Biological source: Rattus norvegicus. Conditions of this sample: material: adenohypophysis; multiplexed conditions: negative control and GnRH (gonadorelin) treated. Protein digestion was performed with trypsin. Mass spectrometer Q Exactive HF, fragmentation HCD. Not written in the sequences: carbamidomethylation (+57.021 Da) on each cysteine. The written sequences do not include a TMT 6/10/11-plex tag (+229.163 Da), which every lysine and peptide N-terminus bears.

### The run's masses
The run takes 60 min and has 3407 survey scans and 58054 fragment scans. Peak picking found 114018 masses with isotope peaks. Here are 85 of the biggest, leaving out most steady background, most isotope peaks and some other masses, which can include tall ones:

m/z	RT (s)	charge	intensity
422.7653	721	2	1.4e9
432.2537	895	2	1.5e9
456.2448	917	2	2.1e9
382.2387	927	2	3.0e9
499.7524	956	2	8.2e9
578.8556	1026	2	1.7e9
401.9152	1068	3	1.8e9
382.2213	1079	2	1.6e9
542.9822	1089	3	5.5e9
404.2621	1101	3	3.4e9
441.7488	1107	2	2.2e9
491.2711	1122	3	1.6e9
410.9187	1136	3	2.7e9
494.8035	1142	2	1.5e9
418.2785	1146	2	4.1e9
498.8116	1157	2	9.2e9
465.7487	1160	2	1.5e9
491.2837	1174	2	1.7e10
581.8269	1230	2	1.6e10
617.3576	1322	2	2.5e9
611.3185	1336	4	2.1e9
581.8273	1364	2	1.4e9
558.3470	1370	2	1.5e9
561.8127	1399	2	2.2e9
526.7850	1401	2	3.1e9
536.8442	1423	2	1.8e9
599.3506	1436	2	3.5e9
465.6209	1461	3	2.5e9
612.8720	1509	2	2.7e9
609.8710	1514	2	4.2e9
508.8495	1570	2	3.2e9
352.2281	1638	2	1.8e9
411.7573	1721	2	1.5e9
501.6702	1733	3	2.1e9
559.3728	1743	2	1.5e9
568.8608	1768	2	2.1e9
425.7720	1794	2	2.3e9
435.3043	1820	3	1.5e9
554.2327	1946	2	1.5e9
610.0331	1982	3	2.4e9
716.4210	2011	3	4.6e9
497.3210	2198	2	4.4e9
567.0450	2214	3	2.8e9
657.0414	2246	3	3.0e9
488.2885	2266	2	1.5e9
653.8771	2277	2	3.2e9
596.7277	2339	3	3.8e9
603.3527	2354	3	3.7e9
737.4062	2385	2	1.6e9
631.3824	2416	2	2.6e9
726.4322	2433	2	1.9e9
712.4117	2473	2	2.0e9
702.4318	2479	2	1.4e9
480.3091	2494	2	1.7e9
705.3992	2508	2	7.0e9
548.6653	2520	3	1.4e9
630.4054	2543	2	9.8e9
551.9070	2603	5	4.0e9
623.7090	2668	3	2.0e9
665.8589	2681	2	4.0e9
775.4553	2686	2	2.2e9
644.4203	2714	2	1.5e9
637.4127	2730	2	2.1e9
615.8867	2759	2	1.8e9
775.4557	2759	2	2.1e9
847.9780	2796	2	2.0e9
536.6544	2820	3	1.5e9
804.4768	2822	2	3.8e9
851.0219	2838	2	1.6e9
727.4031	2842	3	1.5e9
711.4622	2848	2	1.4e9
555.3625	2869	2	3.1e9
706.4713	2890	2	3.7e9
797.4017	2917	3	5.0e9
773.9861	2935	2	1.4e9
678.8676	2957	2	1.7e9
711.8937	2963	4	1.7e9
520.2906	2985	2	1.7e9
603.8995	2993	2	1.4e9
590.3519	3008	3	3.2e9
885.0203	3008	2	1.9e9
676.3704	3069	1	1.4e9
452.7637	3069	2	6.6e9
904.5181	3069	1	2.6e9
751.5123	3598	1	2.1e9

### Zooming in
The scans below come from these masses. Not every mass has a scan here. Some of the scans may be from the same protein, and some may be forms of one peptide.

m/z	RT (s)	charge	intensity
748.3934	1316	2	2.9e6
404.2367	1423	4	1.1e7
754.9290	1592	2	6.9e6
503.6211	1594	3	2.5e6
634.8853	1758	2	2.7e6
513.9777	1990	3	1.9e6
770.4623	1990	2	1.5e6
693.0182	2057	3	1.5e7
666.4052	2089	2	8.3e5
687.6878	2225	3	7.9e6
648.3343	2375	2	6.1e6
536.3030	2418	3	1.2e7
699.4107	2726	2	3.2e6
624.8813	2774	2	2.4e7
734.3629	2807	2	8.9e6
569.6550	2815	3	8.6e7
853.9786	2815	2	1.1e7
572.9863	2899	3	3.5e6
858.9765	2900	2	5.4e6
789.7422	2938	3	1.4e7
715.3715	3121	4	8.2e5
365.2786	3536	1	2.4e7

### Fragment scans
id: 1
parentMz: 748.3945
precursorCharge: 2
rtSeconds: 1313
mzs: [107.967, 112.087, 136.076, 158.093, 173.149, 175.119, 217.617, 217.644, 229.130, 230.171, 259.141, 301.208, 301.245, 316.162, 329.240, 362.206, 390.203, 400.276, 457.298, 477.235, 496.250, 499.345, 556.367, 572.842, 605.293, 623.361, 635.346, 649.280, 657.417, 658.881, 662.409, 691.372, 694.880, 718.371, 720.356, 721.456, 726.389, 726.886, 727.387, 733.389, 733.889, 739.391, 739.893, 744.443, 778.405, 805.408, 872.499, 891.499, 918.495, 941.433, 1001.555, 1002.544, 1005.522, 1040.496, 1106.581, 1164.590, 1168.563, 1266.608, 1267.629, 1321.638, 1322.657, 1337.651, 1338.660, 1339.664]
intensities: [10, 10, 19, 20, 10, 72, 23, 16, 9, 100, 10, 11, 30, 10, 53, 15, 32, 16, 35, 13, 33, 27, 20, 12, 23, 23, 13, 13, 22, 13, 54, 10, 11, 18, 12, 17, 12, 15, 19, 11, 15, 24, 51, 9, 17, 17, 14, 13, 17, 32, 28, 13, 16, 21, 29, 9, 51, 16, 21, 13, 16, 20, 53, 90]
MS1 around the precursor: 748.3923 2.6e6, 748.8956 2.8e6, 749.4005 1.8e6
Sequence: CSQISLSQSTR (99%)
What each peak is: imm(R-NH3) = 112.087, y1-NH3 = 158.093, y1 = 175.119, cleaved tag = 230.171, y2-NH3 = 259.141, a1 = 362.206, b1 = 390.203, b2 = 477.235, b3 = 605.293, y6 = 691.372, b4 = 718.371, prec-H2O++ = 739.391, y7 = 778.405, b5 = 805.408, y8 = 891.499, b6 = 918.495, y9-H2O = 1001.555, b7 = 1005.522, y10 = 1106.581

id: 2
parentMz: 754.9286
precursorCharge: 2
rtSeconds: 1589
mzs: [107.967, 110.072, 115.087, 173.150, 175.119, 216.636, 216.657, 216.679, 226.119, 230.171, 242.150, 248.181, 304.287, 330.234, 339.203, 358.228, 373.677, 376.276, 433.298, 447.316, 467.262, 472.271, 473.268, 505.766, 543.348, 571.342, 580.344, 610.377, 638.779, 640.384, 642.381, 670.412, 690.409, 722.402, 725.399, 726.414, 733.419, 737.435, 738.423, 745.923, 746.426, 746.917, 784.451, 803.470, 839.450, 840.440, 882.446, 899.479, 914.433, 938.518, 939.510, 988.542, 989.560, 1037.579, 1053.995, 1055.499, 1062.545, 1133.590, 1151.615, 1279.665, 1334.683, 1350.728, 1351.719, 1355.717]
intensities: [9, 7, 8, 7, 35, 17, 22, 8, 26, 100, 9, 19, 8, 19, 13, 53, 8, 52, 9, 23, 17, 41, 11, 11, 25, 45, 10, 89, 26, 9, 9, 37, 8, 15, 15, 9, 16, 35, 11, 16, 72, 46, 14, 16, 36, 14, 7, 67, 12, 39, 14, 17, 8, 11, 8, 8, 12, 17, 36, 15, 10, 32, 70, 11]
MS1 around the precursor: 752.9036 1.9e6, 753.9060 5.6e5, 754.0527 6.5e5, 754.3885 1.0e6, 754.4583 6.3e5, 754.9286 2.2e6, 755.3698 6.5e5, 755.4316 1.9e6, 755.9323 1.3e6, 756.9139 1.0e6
Sequence: QNVVNDYAK (99%)
What each peak is: cleaved tag = 230.171, a1 = 330.234, b1 = 358.228, y1 = 376.276, y2 = 447.316, b2 = 472.271, a3 = 543.348, b3 = 571.342, y3 = 610.377, b4 = 670.412, y4 = 725.399, prec-H2O++ = 745.923, prec-NH3++ = 746.426, b5 = 784.451, y5 = 839.450, b6-NH3 = 882.446, b6 = 899.479, y6 = 938.518, y7 = 1037.579, b7 = 1062.545, b8 = 1133.590, y8 = 1151.615

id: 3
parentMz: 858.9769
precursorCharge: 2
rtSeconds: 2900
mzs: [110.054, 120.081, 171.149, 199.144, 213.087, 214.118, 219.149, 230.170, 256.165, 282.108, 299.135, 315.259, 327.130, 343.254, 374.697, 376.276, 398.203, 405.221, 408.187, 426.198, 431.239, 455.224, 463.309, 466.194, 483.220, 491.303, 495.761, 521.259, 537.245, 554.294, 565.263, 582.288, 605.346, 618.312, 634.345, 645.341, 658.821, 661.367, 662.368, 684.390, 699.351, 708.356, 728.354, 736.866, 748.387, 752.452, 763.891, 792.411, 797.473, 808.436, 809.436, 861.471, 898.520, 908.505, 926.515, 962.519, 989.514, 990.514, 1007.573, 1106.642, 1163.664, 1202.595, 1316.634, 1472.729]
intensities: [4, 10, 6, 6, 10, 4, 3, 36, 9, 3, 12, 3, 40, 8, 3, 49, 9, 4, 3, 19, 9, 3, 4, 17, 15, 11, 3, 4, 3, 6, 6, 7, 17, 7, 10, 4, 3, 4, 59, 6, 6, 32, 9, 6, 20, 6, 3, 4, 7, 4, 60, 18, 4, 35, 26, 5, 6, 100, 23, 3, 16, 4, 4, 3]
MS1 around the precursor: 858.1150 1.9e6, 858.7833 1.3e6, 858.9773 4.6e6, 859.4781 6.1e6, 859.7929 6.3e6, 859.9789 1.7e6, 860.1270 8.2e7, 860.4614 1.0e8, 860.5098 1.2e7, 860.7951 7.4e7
Sequence: ICDYLFNVSK (90%)
What each peak is: imm(F) = 120.081, cleaved tag = 230.170, a1 = 315.259, b1 = 343.254, y1 = 376.276, y2 = 463.309, b3 = 618.312

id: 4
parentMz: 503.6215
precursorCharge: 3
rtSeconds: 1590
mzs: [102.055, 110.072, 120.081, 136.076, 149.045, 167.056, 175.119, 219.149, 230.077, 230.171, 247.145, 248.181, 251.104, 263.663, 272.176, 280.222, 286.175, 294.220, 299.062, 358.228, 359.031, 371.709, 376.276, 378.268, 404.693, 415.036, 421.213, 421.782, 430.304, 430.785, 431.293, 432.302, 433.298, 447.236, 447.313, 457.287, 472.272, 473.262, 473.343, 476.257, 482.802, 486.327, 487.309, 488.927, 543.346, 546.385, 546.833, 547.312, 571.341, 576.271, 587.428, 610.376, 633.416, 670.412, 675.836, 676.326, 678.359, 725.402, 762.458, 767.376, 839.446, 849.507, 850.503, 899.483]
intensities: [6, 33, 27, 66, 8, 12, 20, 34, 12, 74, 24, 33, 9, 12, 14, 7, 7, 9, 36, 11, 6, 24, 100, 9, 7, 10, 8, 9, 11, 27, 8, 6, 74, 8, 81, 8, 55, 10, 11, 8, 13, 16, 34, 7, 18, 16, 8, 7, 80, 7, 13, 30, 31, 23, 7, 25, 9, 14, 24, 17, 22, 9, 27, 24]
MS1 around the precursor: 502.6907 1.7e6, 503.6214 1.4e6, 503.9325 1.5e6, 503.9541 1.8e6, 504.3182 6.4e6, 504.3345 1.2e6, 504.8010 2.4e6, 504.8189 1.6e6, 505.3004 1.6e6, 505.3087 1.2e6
The same neutral mass as scan 2, at another charge and at about the same time. Recurring here: scan 2's b3, b4, b6, y1, y2, y3, y4 and y5.
Sequence: QNVVNDYAK (99%)
What each peak is: imm(Y) = 136.076, cleaved tag = 230.171, b1 = 358.228, y1 = 376.276, y2 = 447.313, b2 = 472.272, a3 = 543.346, b3 = 571.341, y3 = 610.376, b4 = 670.412, y4 = 725.402, y5 = 839.446, b6 = 899.483

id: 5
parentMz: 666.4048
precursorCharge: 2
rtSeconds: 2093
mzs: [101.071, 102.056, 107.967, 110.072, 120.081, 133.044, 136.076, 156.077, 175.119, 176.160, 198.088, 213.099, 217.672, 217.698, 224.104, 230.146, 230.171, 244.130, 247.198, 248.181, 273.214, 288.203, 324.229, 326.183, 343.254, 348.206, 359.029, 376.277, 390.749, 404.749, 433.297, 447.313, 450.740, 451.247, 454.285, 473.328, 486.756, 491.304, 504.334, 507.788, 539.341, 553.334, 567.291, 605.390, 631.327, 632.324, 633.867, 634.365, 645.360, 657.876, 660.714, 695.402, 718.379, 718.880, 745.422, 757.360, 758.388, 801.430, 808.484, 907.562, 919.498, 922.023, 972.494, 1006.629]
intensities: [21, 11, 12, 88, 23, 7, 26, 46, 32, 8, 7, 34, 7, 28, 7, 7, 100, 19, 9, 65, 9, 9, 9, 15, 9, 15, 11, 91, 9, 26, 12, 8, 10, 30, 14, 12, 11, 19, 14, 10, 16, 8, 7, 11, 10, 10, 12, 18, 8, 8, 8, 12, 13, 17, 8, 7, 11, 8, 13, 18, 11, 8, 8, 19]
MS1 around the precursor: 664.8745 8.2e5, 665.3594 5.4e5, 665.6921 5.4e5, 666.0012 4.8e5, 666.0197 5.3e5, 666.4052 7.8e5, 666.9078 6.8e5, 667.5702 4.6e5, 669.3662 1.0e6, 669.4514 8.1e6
Sequence: no reliable match

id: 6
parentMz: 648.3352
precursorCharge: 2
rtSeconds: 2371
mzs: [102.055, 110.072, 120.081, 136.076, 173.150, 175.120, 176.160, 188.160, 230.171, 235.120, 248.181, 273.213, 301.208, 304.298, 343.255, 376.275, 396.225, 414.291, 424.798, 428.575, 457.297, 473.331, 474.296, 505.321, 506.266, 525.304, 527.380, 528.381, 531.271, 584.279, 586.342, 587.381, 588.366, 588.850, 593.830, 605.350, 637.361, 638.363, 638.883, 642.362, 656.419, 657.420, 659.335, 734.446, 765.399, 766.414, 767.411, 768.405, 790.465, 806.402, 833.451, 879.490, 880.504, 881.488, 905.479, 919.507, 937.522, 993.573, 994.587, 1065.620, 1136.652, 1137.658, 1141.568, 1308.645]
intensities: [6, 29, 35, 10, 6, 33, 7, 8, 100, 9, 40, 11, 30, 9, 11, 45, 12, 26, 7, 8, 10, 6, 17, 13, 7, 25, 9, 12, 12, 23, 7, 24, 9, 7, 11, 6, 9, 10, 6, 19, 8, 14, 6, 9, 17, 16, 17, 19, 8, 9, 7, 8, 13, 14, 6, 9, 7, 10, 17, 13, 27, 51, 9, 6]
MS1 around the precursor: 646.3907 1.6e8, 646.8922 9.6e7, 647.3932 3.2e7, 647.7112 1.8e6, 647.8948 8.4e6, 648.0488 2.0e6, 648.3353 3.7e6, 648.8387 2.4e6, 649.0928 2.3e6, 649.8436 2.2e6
Sequence: WDQFVSER (90%)
What each peak is: imm(E) = 102.055, imm(F) = 120.081, y1 = 175.120, cleaved tag = 230.171, b2 = 531.271, b3 = 659.335, y6 = 765.399, b4 = 806.402, b5 = 905.479

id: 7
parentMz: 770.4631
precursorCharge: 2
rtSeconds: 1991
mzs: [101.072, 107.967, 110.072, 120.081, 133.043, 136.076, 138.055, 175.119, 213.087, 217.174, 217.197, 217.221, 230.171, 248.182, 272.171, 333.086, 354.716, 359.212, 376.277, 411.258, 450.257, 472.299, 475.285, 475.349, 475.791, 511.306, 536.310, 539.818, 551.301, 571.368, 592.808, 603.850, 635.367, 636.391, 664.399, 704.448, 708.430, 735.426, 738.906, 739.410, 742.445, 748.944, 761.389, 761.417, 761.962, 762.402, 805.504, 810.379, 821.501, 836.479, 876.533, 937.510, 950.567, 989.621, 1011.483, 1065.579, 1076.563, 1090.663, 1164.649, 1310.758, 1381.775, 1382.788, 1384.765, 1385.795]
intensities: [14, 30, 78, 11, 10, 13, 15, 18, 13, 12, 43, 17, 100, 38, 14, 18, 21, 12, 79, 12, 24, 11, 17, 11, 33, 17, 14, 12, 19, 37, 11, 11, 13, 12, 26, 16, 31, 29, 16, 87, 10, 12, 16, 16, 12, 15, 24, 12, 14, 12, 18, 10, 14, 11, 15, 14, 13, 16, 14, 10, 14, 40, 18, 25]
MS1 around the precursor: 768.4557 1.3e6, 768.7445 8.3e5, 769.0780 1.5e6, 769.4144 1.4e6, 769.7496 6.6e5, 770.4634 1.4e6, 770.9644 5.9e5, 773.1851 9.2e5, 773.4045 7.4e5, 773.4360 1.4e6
Sequence: GYTLATTQVK (99%)
What each peak is: imm(Q) = 101.072, imm(Y) = 136.076, cleaved tag = 230.171, y1 = 376.277, b2 = 450.257, y2 = 475.349, b3 = 551.301, a4 = 636.391, b4 = 664.399, y4 = 704.448, b5 = 735.426, prec-NH3++ = 761.962, y5 = 805.504, b6 = 836.479, y6 = 876.533, b7 = 937.510, y7 = 989.621, b8 = 1065.579, y8 = 1090.663, b9 = 1164.649

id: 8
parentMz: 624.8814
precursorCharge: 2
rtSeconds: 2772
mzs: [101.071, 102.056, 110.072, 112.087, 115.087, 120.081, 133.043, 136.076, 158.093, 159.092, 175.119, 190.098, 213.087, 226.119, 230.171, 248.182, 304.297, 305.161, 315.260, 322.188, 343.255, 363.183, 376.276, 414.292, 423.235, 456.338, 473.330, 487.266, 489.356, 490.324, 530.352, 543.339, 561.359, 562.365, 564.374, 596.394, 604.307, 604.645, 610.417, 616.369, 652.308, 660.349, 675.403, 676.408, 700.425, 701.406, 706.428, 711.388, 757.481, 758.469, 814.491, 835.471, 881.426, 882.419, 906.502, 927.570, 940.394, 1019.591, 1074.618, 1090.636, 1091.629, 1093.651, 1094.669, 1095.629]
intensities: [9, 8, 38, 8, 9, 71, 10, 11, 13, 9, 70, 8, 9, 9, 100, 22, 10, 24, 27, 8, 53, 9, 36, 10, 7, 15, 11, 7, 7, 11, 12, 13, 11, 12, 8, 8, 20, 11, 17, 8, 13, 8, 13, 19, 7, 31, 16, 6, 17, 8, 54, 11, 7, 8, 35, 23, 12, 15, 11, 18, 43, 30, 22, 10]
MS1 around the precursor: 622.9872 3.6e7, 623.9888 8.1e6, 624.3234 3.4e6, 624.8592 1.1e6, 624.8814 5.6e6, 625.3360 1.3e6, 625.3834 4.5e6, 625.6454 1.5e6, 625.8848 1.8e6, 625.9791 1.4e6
Sequence: IAESALIFR (99%)
What each peak is: imm(E) = 102.056, imm(R-NH3) = 112.087, imm(F) = 120.081, y1-NH3 = 158.093, y1 = 175.119, cleaved tag = 230.171, y2-NH3 = 305.161, a1 = 315.260, y2 = 322.188, b1 = 343.255, b2 = 414.292, b3 = 543.339, prec-NH3++ = 616.369, b5 = 701.406, y6 = 706.428, b6 = 814.491, y7 = 835.471, y8 = 906.502, b7 = 927.570

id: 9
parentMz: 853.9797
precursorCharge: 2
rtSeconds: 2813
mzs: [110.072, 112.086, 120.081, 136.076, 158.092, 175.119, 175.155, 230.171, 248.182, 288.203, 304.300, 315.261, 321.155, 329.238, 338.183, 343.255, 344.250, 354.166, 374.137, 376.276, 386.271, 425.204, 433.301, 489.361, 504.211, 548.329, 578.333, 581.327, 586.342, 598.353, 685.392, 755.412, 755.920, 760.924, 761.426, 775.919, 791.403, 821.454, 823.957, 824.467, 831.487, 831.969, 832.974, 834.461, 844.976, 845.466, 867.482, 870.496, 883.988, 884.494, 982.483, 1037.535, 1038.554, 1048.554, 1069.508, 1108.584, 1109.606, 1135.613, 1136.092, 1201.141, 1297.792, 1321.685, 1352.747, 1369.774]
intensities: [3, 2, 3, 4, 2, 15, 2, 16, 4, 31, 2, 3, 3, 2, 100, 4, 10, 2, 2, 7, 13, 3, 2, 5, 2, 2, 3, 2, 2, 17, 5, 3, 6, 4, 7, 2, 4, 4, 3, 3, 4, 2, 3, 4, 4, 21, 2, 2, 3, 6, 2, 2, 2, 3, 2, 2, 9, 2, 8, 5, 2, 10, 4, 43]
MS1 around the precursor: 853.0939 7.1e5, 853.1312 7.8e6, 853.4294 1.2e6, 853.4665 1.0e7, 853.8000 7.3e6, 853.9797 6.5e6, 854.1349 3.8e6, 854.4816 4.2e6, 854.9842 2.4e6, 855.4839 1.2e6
Sequence: RPDLLTMVVDYR (90%)
What each peak is: imm(R-NH3) = 112.086, imm(Y) = 136.076, y1-NH3 = 158.092, y1 = 175.119, cleaved tag = 230.171, y2-NH3 = 321.155, y2 = 338.183, b1 = 386.271, b3-NH3 = 581.327, b3 = 598.353, b10++ = 685.392, prec-H2O++ = 844.976, prec-NH3++ = 845.466, y9 = 1109.606, y11 = 1321.685, b10-NH3 = 1352.747, b10 = 1369.774
Likely also present: INETFVDKDFVPYQDIR/3 at m/z 853.13, with y2 = 288.203, b3 = 586.342, y6 = 791.403, b5 = 834.461, b7 = 1048.554

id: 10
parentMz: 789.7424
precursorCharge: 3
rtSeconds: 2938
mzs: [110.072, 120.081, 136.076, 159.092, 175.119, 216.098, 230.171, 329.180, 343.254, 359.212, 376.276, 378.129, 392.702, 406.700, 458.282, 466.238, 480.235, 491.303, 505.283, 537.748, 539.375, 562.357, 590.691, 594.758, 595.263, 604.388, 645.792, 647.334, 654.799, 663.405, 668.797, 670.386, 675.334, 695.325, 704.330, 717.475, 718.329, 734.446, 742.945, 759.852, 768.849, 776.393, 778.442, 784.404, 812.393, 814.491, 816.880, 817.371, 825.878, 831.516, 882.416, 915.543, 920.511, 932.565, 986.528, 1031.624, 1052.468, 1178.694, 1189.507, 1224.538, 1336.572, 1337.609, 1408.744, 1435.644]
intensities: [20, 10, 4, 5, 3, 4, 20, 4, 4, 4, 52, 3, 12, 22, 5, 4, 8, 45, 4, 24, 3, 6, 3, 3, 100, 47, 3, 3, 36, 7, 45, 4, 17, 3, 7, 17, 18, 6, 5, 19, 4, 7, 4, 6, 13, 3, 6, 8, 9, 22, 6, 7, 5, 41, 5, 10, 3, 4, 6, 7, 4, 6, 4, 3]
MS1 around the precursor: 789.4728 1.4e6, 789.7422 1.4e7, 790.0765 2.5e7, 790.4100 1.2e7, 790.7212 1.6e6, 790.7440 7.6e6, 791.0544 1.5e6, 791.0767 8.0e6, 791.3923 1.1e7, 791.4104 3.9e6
Sequence: EVGCHFDDFVTNLIDK (99%)
What each peak is: imm(H) = 110.072, imm(F) = 120.081, internal TN = 216.098, cleaved tag = 230.171, internal TNL = 329.180, b1 = 359.212, y1 = 376.276, internal FDD = 378.129, b5++ = 406.700, b2 = 458.282, b6++ = 480.235, y2 = 491.303, b7++ = 537.748, b8++ = 595.263, y3 = 604.388, b9++ = 668.797, b4 = 675.334, y4 = 717.475, b10++ = 718.329, b11-H2O++ = 759.852, b11++ = 768.849, b5 = 812.393, y5-NH3 = 814.491, b12-NH3++ = 817.371, b12++ = 825.878, y5 = 831.516, b13++ = 882.416, y6-NH3 = 915.543, y6 = 932.565, y7 = 1031.624, y8 = 1178.694, b8 = 1189.507, b9 = 1336.572, y10 = 1408.744, b10 = 1435.644

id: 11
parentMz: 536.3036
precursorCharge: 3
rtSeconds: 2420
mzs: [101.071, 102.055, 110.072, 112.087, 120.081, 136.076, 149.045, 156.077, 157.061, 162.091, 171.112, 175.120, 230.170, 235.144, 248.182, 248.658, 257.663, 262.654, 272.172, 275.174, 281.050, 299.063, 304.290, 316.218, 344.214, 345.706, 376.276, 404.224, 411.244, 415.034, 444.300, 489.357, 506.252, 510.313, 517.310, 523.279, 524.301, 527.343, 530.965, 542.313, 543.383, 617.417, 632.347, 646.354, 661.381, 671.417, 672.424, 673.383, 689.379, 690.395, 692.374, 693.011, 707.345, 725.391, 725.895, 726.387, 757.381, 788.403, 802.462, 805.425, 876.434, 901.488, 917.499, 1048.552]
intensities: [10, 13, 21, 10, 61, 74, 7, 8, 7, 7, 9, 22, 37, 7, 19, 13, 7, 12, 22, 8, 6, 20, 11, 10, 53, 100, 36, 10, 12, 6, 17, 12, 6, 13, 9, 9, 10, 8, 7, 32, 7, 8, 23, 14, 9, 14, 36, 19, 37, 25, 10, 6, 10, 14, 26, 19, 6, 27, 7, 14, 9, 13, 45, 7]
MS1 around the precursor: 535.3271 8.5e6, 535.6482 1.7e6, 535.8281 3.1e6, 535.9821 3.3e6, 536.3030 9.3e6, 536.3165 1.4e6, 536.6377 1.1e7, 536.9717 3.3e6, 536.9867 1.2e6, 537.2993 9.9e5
Sequence: NPTFLDYVRPR (99%)
What each peak is: imm(R-NH3) = 112.087, imm(F) = 120.081, imm(Y) = 136.076, y1 = 175.120, cleaved tag = 230.170, y2 = 272.172, a1 = 316.218, b1 = 344.214, y5++ = 345.706, y3-NH3 = 411.244, y4-NH3 = 510.313, b3-H2O = 524.301, y4 = 527.343, b3 = 542.313, y10++ = 632.347, y5-NH3 = 673.383, b4 = 689.379, y5 = 690.395, y6-NH3 = 788.403, b5 = 802.462, y6 = 805.425, y7-NH3 = 901.488, b6 = 917.499, y8-NH3 = 1048.552

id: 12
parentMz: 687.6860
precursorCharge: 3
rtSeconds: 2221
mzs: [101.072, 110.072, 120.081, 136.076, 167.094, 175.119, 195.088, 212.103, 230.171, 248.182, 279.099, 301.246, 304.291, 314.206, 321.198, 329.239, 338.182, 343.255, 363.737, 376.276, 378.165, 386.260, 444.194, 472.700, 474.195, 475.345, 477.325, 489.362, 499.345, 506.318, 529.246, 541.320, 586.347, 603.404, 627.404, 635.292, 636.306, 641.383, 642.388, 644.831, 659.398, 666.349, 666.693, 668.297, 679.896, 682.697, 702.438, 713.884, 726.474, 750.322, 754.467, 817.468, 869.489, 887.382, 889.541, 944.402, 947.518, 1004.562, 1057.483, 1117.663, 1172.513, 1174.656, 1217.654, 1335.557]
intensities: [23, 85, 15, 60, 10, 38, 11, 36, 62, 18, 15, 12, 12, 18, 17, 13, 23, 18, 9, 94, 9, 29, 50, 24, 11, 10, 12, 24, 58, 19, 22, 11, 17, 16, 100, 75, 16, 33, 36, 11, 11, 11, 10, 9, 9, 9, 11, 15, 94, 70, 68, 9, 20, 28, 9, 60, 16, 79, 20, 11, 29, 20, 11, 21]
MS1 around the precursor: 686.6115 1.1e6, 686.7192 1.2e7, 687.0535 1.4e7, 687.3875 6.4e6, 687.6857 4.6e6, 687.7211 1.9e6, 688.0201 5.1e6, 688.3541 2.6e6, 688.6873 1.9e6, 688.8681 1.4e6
Sequence: GVIQVYDLGHDGQGMSR (98%)
What each peak is: imm(Q) = 101.072, imm(H) = 110.072, imm(Y) = 136.076, internal GH-CO = 167.094, y1 = 175.119, internal GH = 195.088, cleaved tag = 230.171, internal YD = 279.099, internal VYD = 378.165, b2 = 386.260, y8++ = 444.194, y9++ = 472.700, b3 = 499.345, y10++ = 529.246, b4 = 627.404, y6 = 635.292, y12++ = 668.297, b11++ = 713.884, b5 = 726.474, y7 = 750.322, y8 = 887.382, b6 = 889.541, y9 = 944.402, b7 = 1004.562, y10 = 1057.483, y11 = 1172.513, b9 = 1174.656

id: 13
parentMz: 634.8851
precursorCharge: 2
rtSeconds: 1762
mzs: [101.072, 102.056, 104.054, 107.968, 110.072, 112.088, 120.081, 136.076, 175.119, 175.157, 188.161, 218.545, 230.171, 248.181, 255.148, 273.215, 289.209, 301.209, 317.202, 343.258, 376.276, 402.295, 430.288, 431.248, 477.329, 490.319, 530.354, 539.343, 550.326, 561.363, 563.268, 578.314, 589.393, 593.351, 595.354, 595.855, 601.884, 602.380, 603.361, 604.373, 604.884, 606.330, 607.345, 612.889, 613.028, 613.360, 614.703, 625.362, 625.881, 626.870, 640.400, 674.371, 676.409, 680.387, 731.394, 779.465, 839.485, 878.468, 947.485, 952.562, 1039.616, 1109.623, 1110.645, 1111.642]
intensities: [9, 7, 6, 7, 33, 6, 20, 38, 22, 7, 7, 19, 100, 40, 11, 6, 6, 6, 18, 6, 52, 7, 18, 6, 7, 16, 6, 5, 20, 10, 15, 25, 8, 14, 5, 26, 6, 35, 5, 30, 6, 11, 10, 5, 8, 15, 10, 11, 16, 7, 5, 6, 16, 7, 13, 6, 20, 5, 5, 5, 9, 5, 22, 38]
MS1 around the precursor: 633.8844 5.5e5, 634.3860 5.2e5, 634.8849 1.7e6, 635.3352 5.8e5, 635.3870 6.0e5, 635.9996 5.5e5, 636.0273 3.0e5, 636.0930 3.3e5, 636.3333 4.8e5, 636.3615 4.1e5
Sequence: SIYSVNK (99%)
What each peak is: imm(Y) = 136.076, cleaved tag = 230.171, a1 = 289.209, b1 = 317.202, y1 = 376.276, a2 = 402.295, b2 = 430.288, y2 = 490.319, y3 = 589.393, b3 = 593.351, prec-H2O++ = 625.881, y4 = 676.409, b4 = 680.387, b5 = 779.465, y5 = 839.485, y6 = 952.562

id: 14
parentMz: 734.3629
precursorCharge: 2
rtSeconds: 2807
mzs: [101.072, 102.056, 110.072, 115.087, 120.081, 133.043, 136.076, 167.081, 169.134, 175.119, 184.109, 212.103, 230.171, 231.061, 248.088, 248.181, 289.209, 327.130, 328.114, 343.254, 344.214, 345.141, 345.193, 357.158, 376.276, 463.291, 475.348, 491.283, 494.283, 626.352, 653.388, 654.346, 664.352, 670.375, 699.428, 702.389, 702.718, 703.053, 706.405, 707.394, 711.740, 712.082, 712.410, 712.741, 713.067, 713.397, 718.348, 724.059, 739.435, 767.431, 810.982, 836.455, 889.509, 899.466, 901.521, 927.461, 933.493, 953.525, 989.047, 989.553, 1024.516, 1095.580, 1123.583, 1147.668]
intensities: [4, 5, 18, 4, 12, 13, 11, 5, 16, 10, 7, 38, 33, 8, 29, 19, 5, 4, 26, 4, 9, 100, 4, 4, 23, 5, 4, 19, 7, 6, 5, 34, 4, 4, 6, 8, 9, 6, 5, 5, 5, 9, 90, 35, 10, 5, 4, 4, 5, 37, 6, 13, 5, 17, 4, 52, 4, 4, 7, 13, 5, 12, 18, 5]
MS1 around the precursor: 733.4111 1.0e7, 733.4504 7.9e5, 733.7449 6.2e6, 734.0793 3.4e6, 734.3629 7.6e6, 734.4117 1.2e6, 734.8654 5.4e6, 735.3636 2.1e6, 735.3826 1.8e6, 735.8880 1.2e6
Sequence: NFYLCPVPND (99%)
What each peak is: imm(F) = 120.081, imm(C(cam)) = 133.043, imm(Y) = 136.076, internal PN-CO = 184.109, internal PN = 212.103, cleaved tag = 230.171, y2-NH3 = 231.061, y2 = 248.088, y3-H2O = 327.130, y3-NH3 = 328.114, b1 = 344.214, y3 = 345.141, internal CPV = 357.158, a2 = 463.291, b2 = 491.283, a3 = 626.352, b3 = 654.346, a4 = 739.435, b4 = 767.431, a5 = 899.466, b5 = 927.461, b6 = 1024.516, b7 = 1123.583

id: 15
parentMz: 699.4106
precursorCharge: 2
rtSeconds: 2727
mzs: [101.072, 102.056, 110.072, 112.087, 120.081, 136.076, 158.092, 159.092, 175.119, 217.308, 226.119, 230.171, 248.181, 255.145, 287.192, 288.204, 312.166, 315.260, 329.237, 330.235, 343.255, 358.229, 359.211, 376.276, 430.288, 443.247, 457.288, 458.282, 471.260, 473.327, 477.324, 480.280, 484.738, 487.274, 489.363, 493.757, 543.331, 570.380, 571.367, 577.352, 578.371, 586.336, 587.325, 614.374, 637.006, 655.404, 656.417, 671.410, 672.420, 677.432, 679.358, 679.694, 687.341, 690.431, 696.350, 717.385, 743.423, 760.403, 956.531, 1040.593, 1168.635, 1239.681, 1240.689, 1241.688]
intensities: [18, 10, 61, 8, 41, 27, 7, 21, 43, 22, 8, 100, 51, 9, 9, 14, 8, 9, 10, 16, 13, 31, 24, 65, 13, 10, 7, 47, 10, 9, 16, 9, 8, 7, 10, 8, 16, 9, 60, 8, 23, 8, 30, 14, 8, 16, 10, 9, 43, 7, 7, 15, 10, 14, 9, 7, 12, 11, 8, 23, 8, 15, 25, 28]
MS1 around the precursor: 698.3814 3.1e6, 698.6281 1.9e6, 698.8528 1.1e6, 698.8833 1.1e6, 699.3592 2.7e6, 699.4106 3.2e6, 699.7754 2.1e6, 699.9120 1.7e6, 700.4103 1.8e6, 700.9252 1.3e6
Sequence: GAPSLPGFLGPR (90%)
What each peak is: imm(R-NH3) = 112.087, imm(F) = 120.081, y1-NH3 = 158.092, y1 = 175.119, cleaved tag = 230.171, y2-NH3 = 255.145, b1 = 287.192, y3-NH3 = 312.166, a2 = 330.235, b2 = 358.229, b5 = 655.404, y7 = 743.423, b8 = 956.531, y10 = 1040.593

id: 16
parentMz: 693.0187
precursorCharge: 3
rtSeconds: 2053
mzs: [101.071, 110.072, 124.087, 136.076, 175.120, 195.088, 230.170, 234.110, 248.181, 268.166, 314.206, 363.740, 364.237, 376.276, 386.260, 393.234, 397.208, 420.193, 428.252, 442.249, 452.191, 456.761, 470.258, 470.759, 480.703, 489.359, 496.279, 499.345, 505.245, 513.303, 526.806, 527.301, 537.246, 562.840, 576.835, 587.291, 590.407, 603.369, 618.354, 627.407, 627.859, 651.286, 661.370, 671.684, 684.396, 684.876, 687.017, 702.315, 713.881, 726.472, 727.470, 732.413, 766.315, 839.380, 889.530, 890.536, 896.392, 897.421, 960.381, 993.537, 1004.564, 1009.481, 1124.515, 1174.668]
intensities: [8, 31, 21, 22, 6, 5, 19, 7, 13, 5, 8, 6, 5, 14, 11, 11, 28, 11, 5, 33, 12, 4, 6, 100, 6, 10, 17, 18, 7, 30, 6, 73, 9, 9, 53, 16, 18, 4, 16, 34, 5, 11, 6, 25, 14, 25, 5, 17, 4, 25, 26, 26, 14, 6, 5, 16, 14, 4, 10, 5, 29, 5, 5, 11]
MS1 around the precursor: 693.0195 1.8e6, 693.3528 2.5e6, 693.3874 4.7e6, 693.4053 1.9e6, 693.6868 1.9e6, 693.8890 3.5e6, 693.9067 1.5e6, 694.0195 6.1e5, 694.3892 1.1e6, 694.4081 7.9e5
Against scan 12, this peptide measures about 16.00 Da heavier. The peaks in common include scan 12's b3, b4, b5, b6, b7, b9, b11++ and y1. Shifted by that mass, divided by the ion's charge: that scan's y6 to 651.286, y7 to 766.315, y8++ to 452.191, y9++ to 480.703, y10++ to 537.246.
Sequence: GVIQVYDLGHDGQGM[Oxidation]SR (99%)
What each peak is: imm(Q) = 101.071, imm(H) = 110.072, imm(Y) = 136.076, y1 = 175.120, cleaved tag = 230.170, b2 = 386.260, y8-CH4SO++ = 420.193, y8++ = 452.191, y9++ = 480.703, b3 = 499.345, y10-CH4SO++ = 505.245, y10++ = 537.246, y6-CH4SO = 587.291, b4 = 627.407, y6 = 651.286, prec-CH4SO+++ = 671.684, prec-H2O+++ = 687.017, y7-CH4SO = 702.315, b11++ = 713.881, b5 = 726.472, y7 = 766.315, y8-CH4SO = 839.380, b6 = 889.530, y9-CH4SO = 896.392, b7 = 1004.564, y10-CH4SO = 1009.481, y11-CH4SO = 1124.515, b9 = 1174.668

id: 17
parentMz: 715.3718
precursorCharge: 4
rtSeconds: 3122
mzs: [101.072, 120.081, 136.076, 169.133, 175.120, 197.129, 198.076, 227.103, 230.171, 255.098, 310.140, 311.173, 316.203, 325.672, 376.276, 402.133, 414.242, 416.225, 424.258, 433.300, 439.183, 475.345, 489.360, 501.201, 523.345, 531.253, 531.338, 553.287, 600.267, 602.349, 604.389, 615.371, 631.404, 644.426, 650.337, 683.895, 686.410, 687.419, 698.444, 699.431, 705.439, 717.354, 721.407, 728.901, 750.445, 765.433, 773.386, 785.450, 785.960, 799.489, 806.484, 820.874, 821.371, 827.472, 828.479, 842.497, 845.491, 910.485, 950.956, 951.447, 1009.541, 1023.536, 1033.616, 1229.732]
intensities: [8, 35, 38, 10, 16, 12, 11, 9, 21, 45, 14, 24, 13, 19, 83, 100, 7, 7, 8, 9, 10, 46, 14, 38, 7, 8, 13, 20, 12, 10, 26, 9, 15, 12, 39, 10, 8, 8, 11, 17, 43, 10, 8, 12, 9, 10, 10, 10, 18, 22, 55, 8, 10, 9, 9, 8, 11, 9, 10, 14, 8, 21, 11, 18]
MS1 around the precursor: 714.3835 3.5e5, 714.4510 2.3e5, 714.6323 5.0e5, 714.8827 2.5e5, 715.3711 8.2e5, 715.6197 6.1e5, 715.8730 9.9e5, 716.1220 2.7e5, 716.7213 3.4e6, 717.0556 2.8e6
Sequence: STLINSLFLTDLYSPEYPGPSHR and a sodium ion in place of a proton (+21.982 Da), position not fixed by the fragments (40%)
What each peak is: imm(F) = 120.081, imm(Y) = 136.076, y1 = 175.120, cleaved tag = 230.171, y6++ = 325.672, internal D[Cation:Na]LYS = 501.201, b3 = 531.338, y5 = 553.287, b4 = 644.426, y6 = 650.337, y14++ = 820.874, y14++ iso1 = 821.371, b6-H2O = 827.472, b6-NH3 = 828.479, b6 = 845.491, y16++ = 950.956

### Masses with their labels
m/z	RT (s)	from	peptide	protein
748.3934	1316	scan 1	CSQISLSQSTR	Prune1
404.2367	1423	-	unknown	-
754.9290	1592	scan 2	QNVVNDYAK	Man2b1
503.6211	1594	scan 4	QNVVNDYAK	Man2b1
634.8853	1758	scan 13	SIYSVNK	Man2b1
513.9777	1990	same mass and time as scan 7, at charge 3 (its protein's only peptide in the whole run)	GYTLATTQVK	Srcap (rests on one peptide)
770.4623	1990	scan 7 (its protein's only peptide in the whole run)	GYTLATTQVK	Srcap (rests on one peptide)
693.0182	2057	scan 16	GVIQVYDLGHDGQGM[Oxidation]SR	Nup155
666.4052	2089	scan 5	unknown	-
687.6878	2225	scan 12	GVIQVYDLGHDGQGMSR	Nup155
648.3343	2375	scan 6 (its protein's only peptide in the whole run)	WDQFVSER	Prkd2 (rests on one peptide)
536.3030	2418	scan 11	NPTFLDYVRPR	Soat1
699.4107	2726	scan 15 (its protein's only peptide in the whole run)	GAPSLPGFLGPR	Lzts2 (rests on one peptide)
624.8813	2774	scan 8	IAESALIFR	Prune1
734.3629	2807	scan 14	NFYLCPVPND	Adar
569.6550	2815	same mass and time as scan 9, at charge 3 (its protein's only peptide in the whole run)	RPDLLTMVVDYR	Pea15 (rests on one peptide)
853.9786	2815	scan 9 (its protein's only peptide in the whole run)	RPDLLTMVVDYR	Pea15 (rests on one peptide)
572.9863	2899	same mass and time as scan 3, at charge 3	ICDYLFNVSK	Adar
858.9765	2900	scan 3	ICDYLFNVSK	Adar
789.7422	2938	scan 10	EVGCHFDDFVTNLIDK	Soat1
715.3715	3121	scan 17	STLINSLFLTDLYSPEYPGPSHR plus a sodium ion in place of a proton (+21.982 Da), site not determined (only a guess)	Septin7, if the peptide is right
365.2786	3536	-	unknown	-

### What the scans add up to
- Scans 1 and 8: 2 peptides of Exopolyphosphatase PRUNE1 (Prune1, Q6AYG3). These scans cover residues 78-86 and 438-448 of its 454 residues.
- Scans 2, 4 and 13: 2 peptides of Alpha-mannosidase (Man2b1, F7FG85). These scans cover residues 466-474 and 587-593 of its 1020 residues.
- Scans 3 and 14: 2 peptides of Double-stranded RNA-specific adenosine deaminase (Adar, P55266). These scans cover residues 253-262 and 1166-1175 of its 1175 residues.
- Scans 10 and 11: 2 peptides of Sterol O-acyltransferase 1 (Soat1, O70536). These scans cover residues 63-78 and 527-537 of its 545 residues.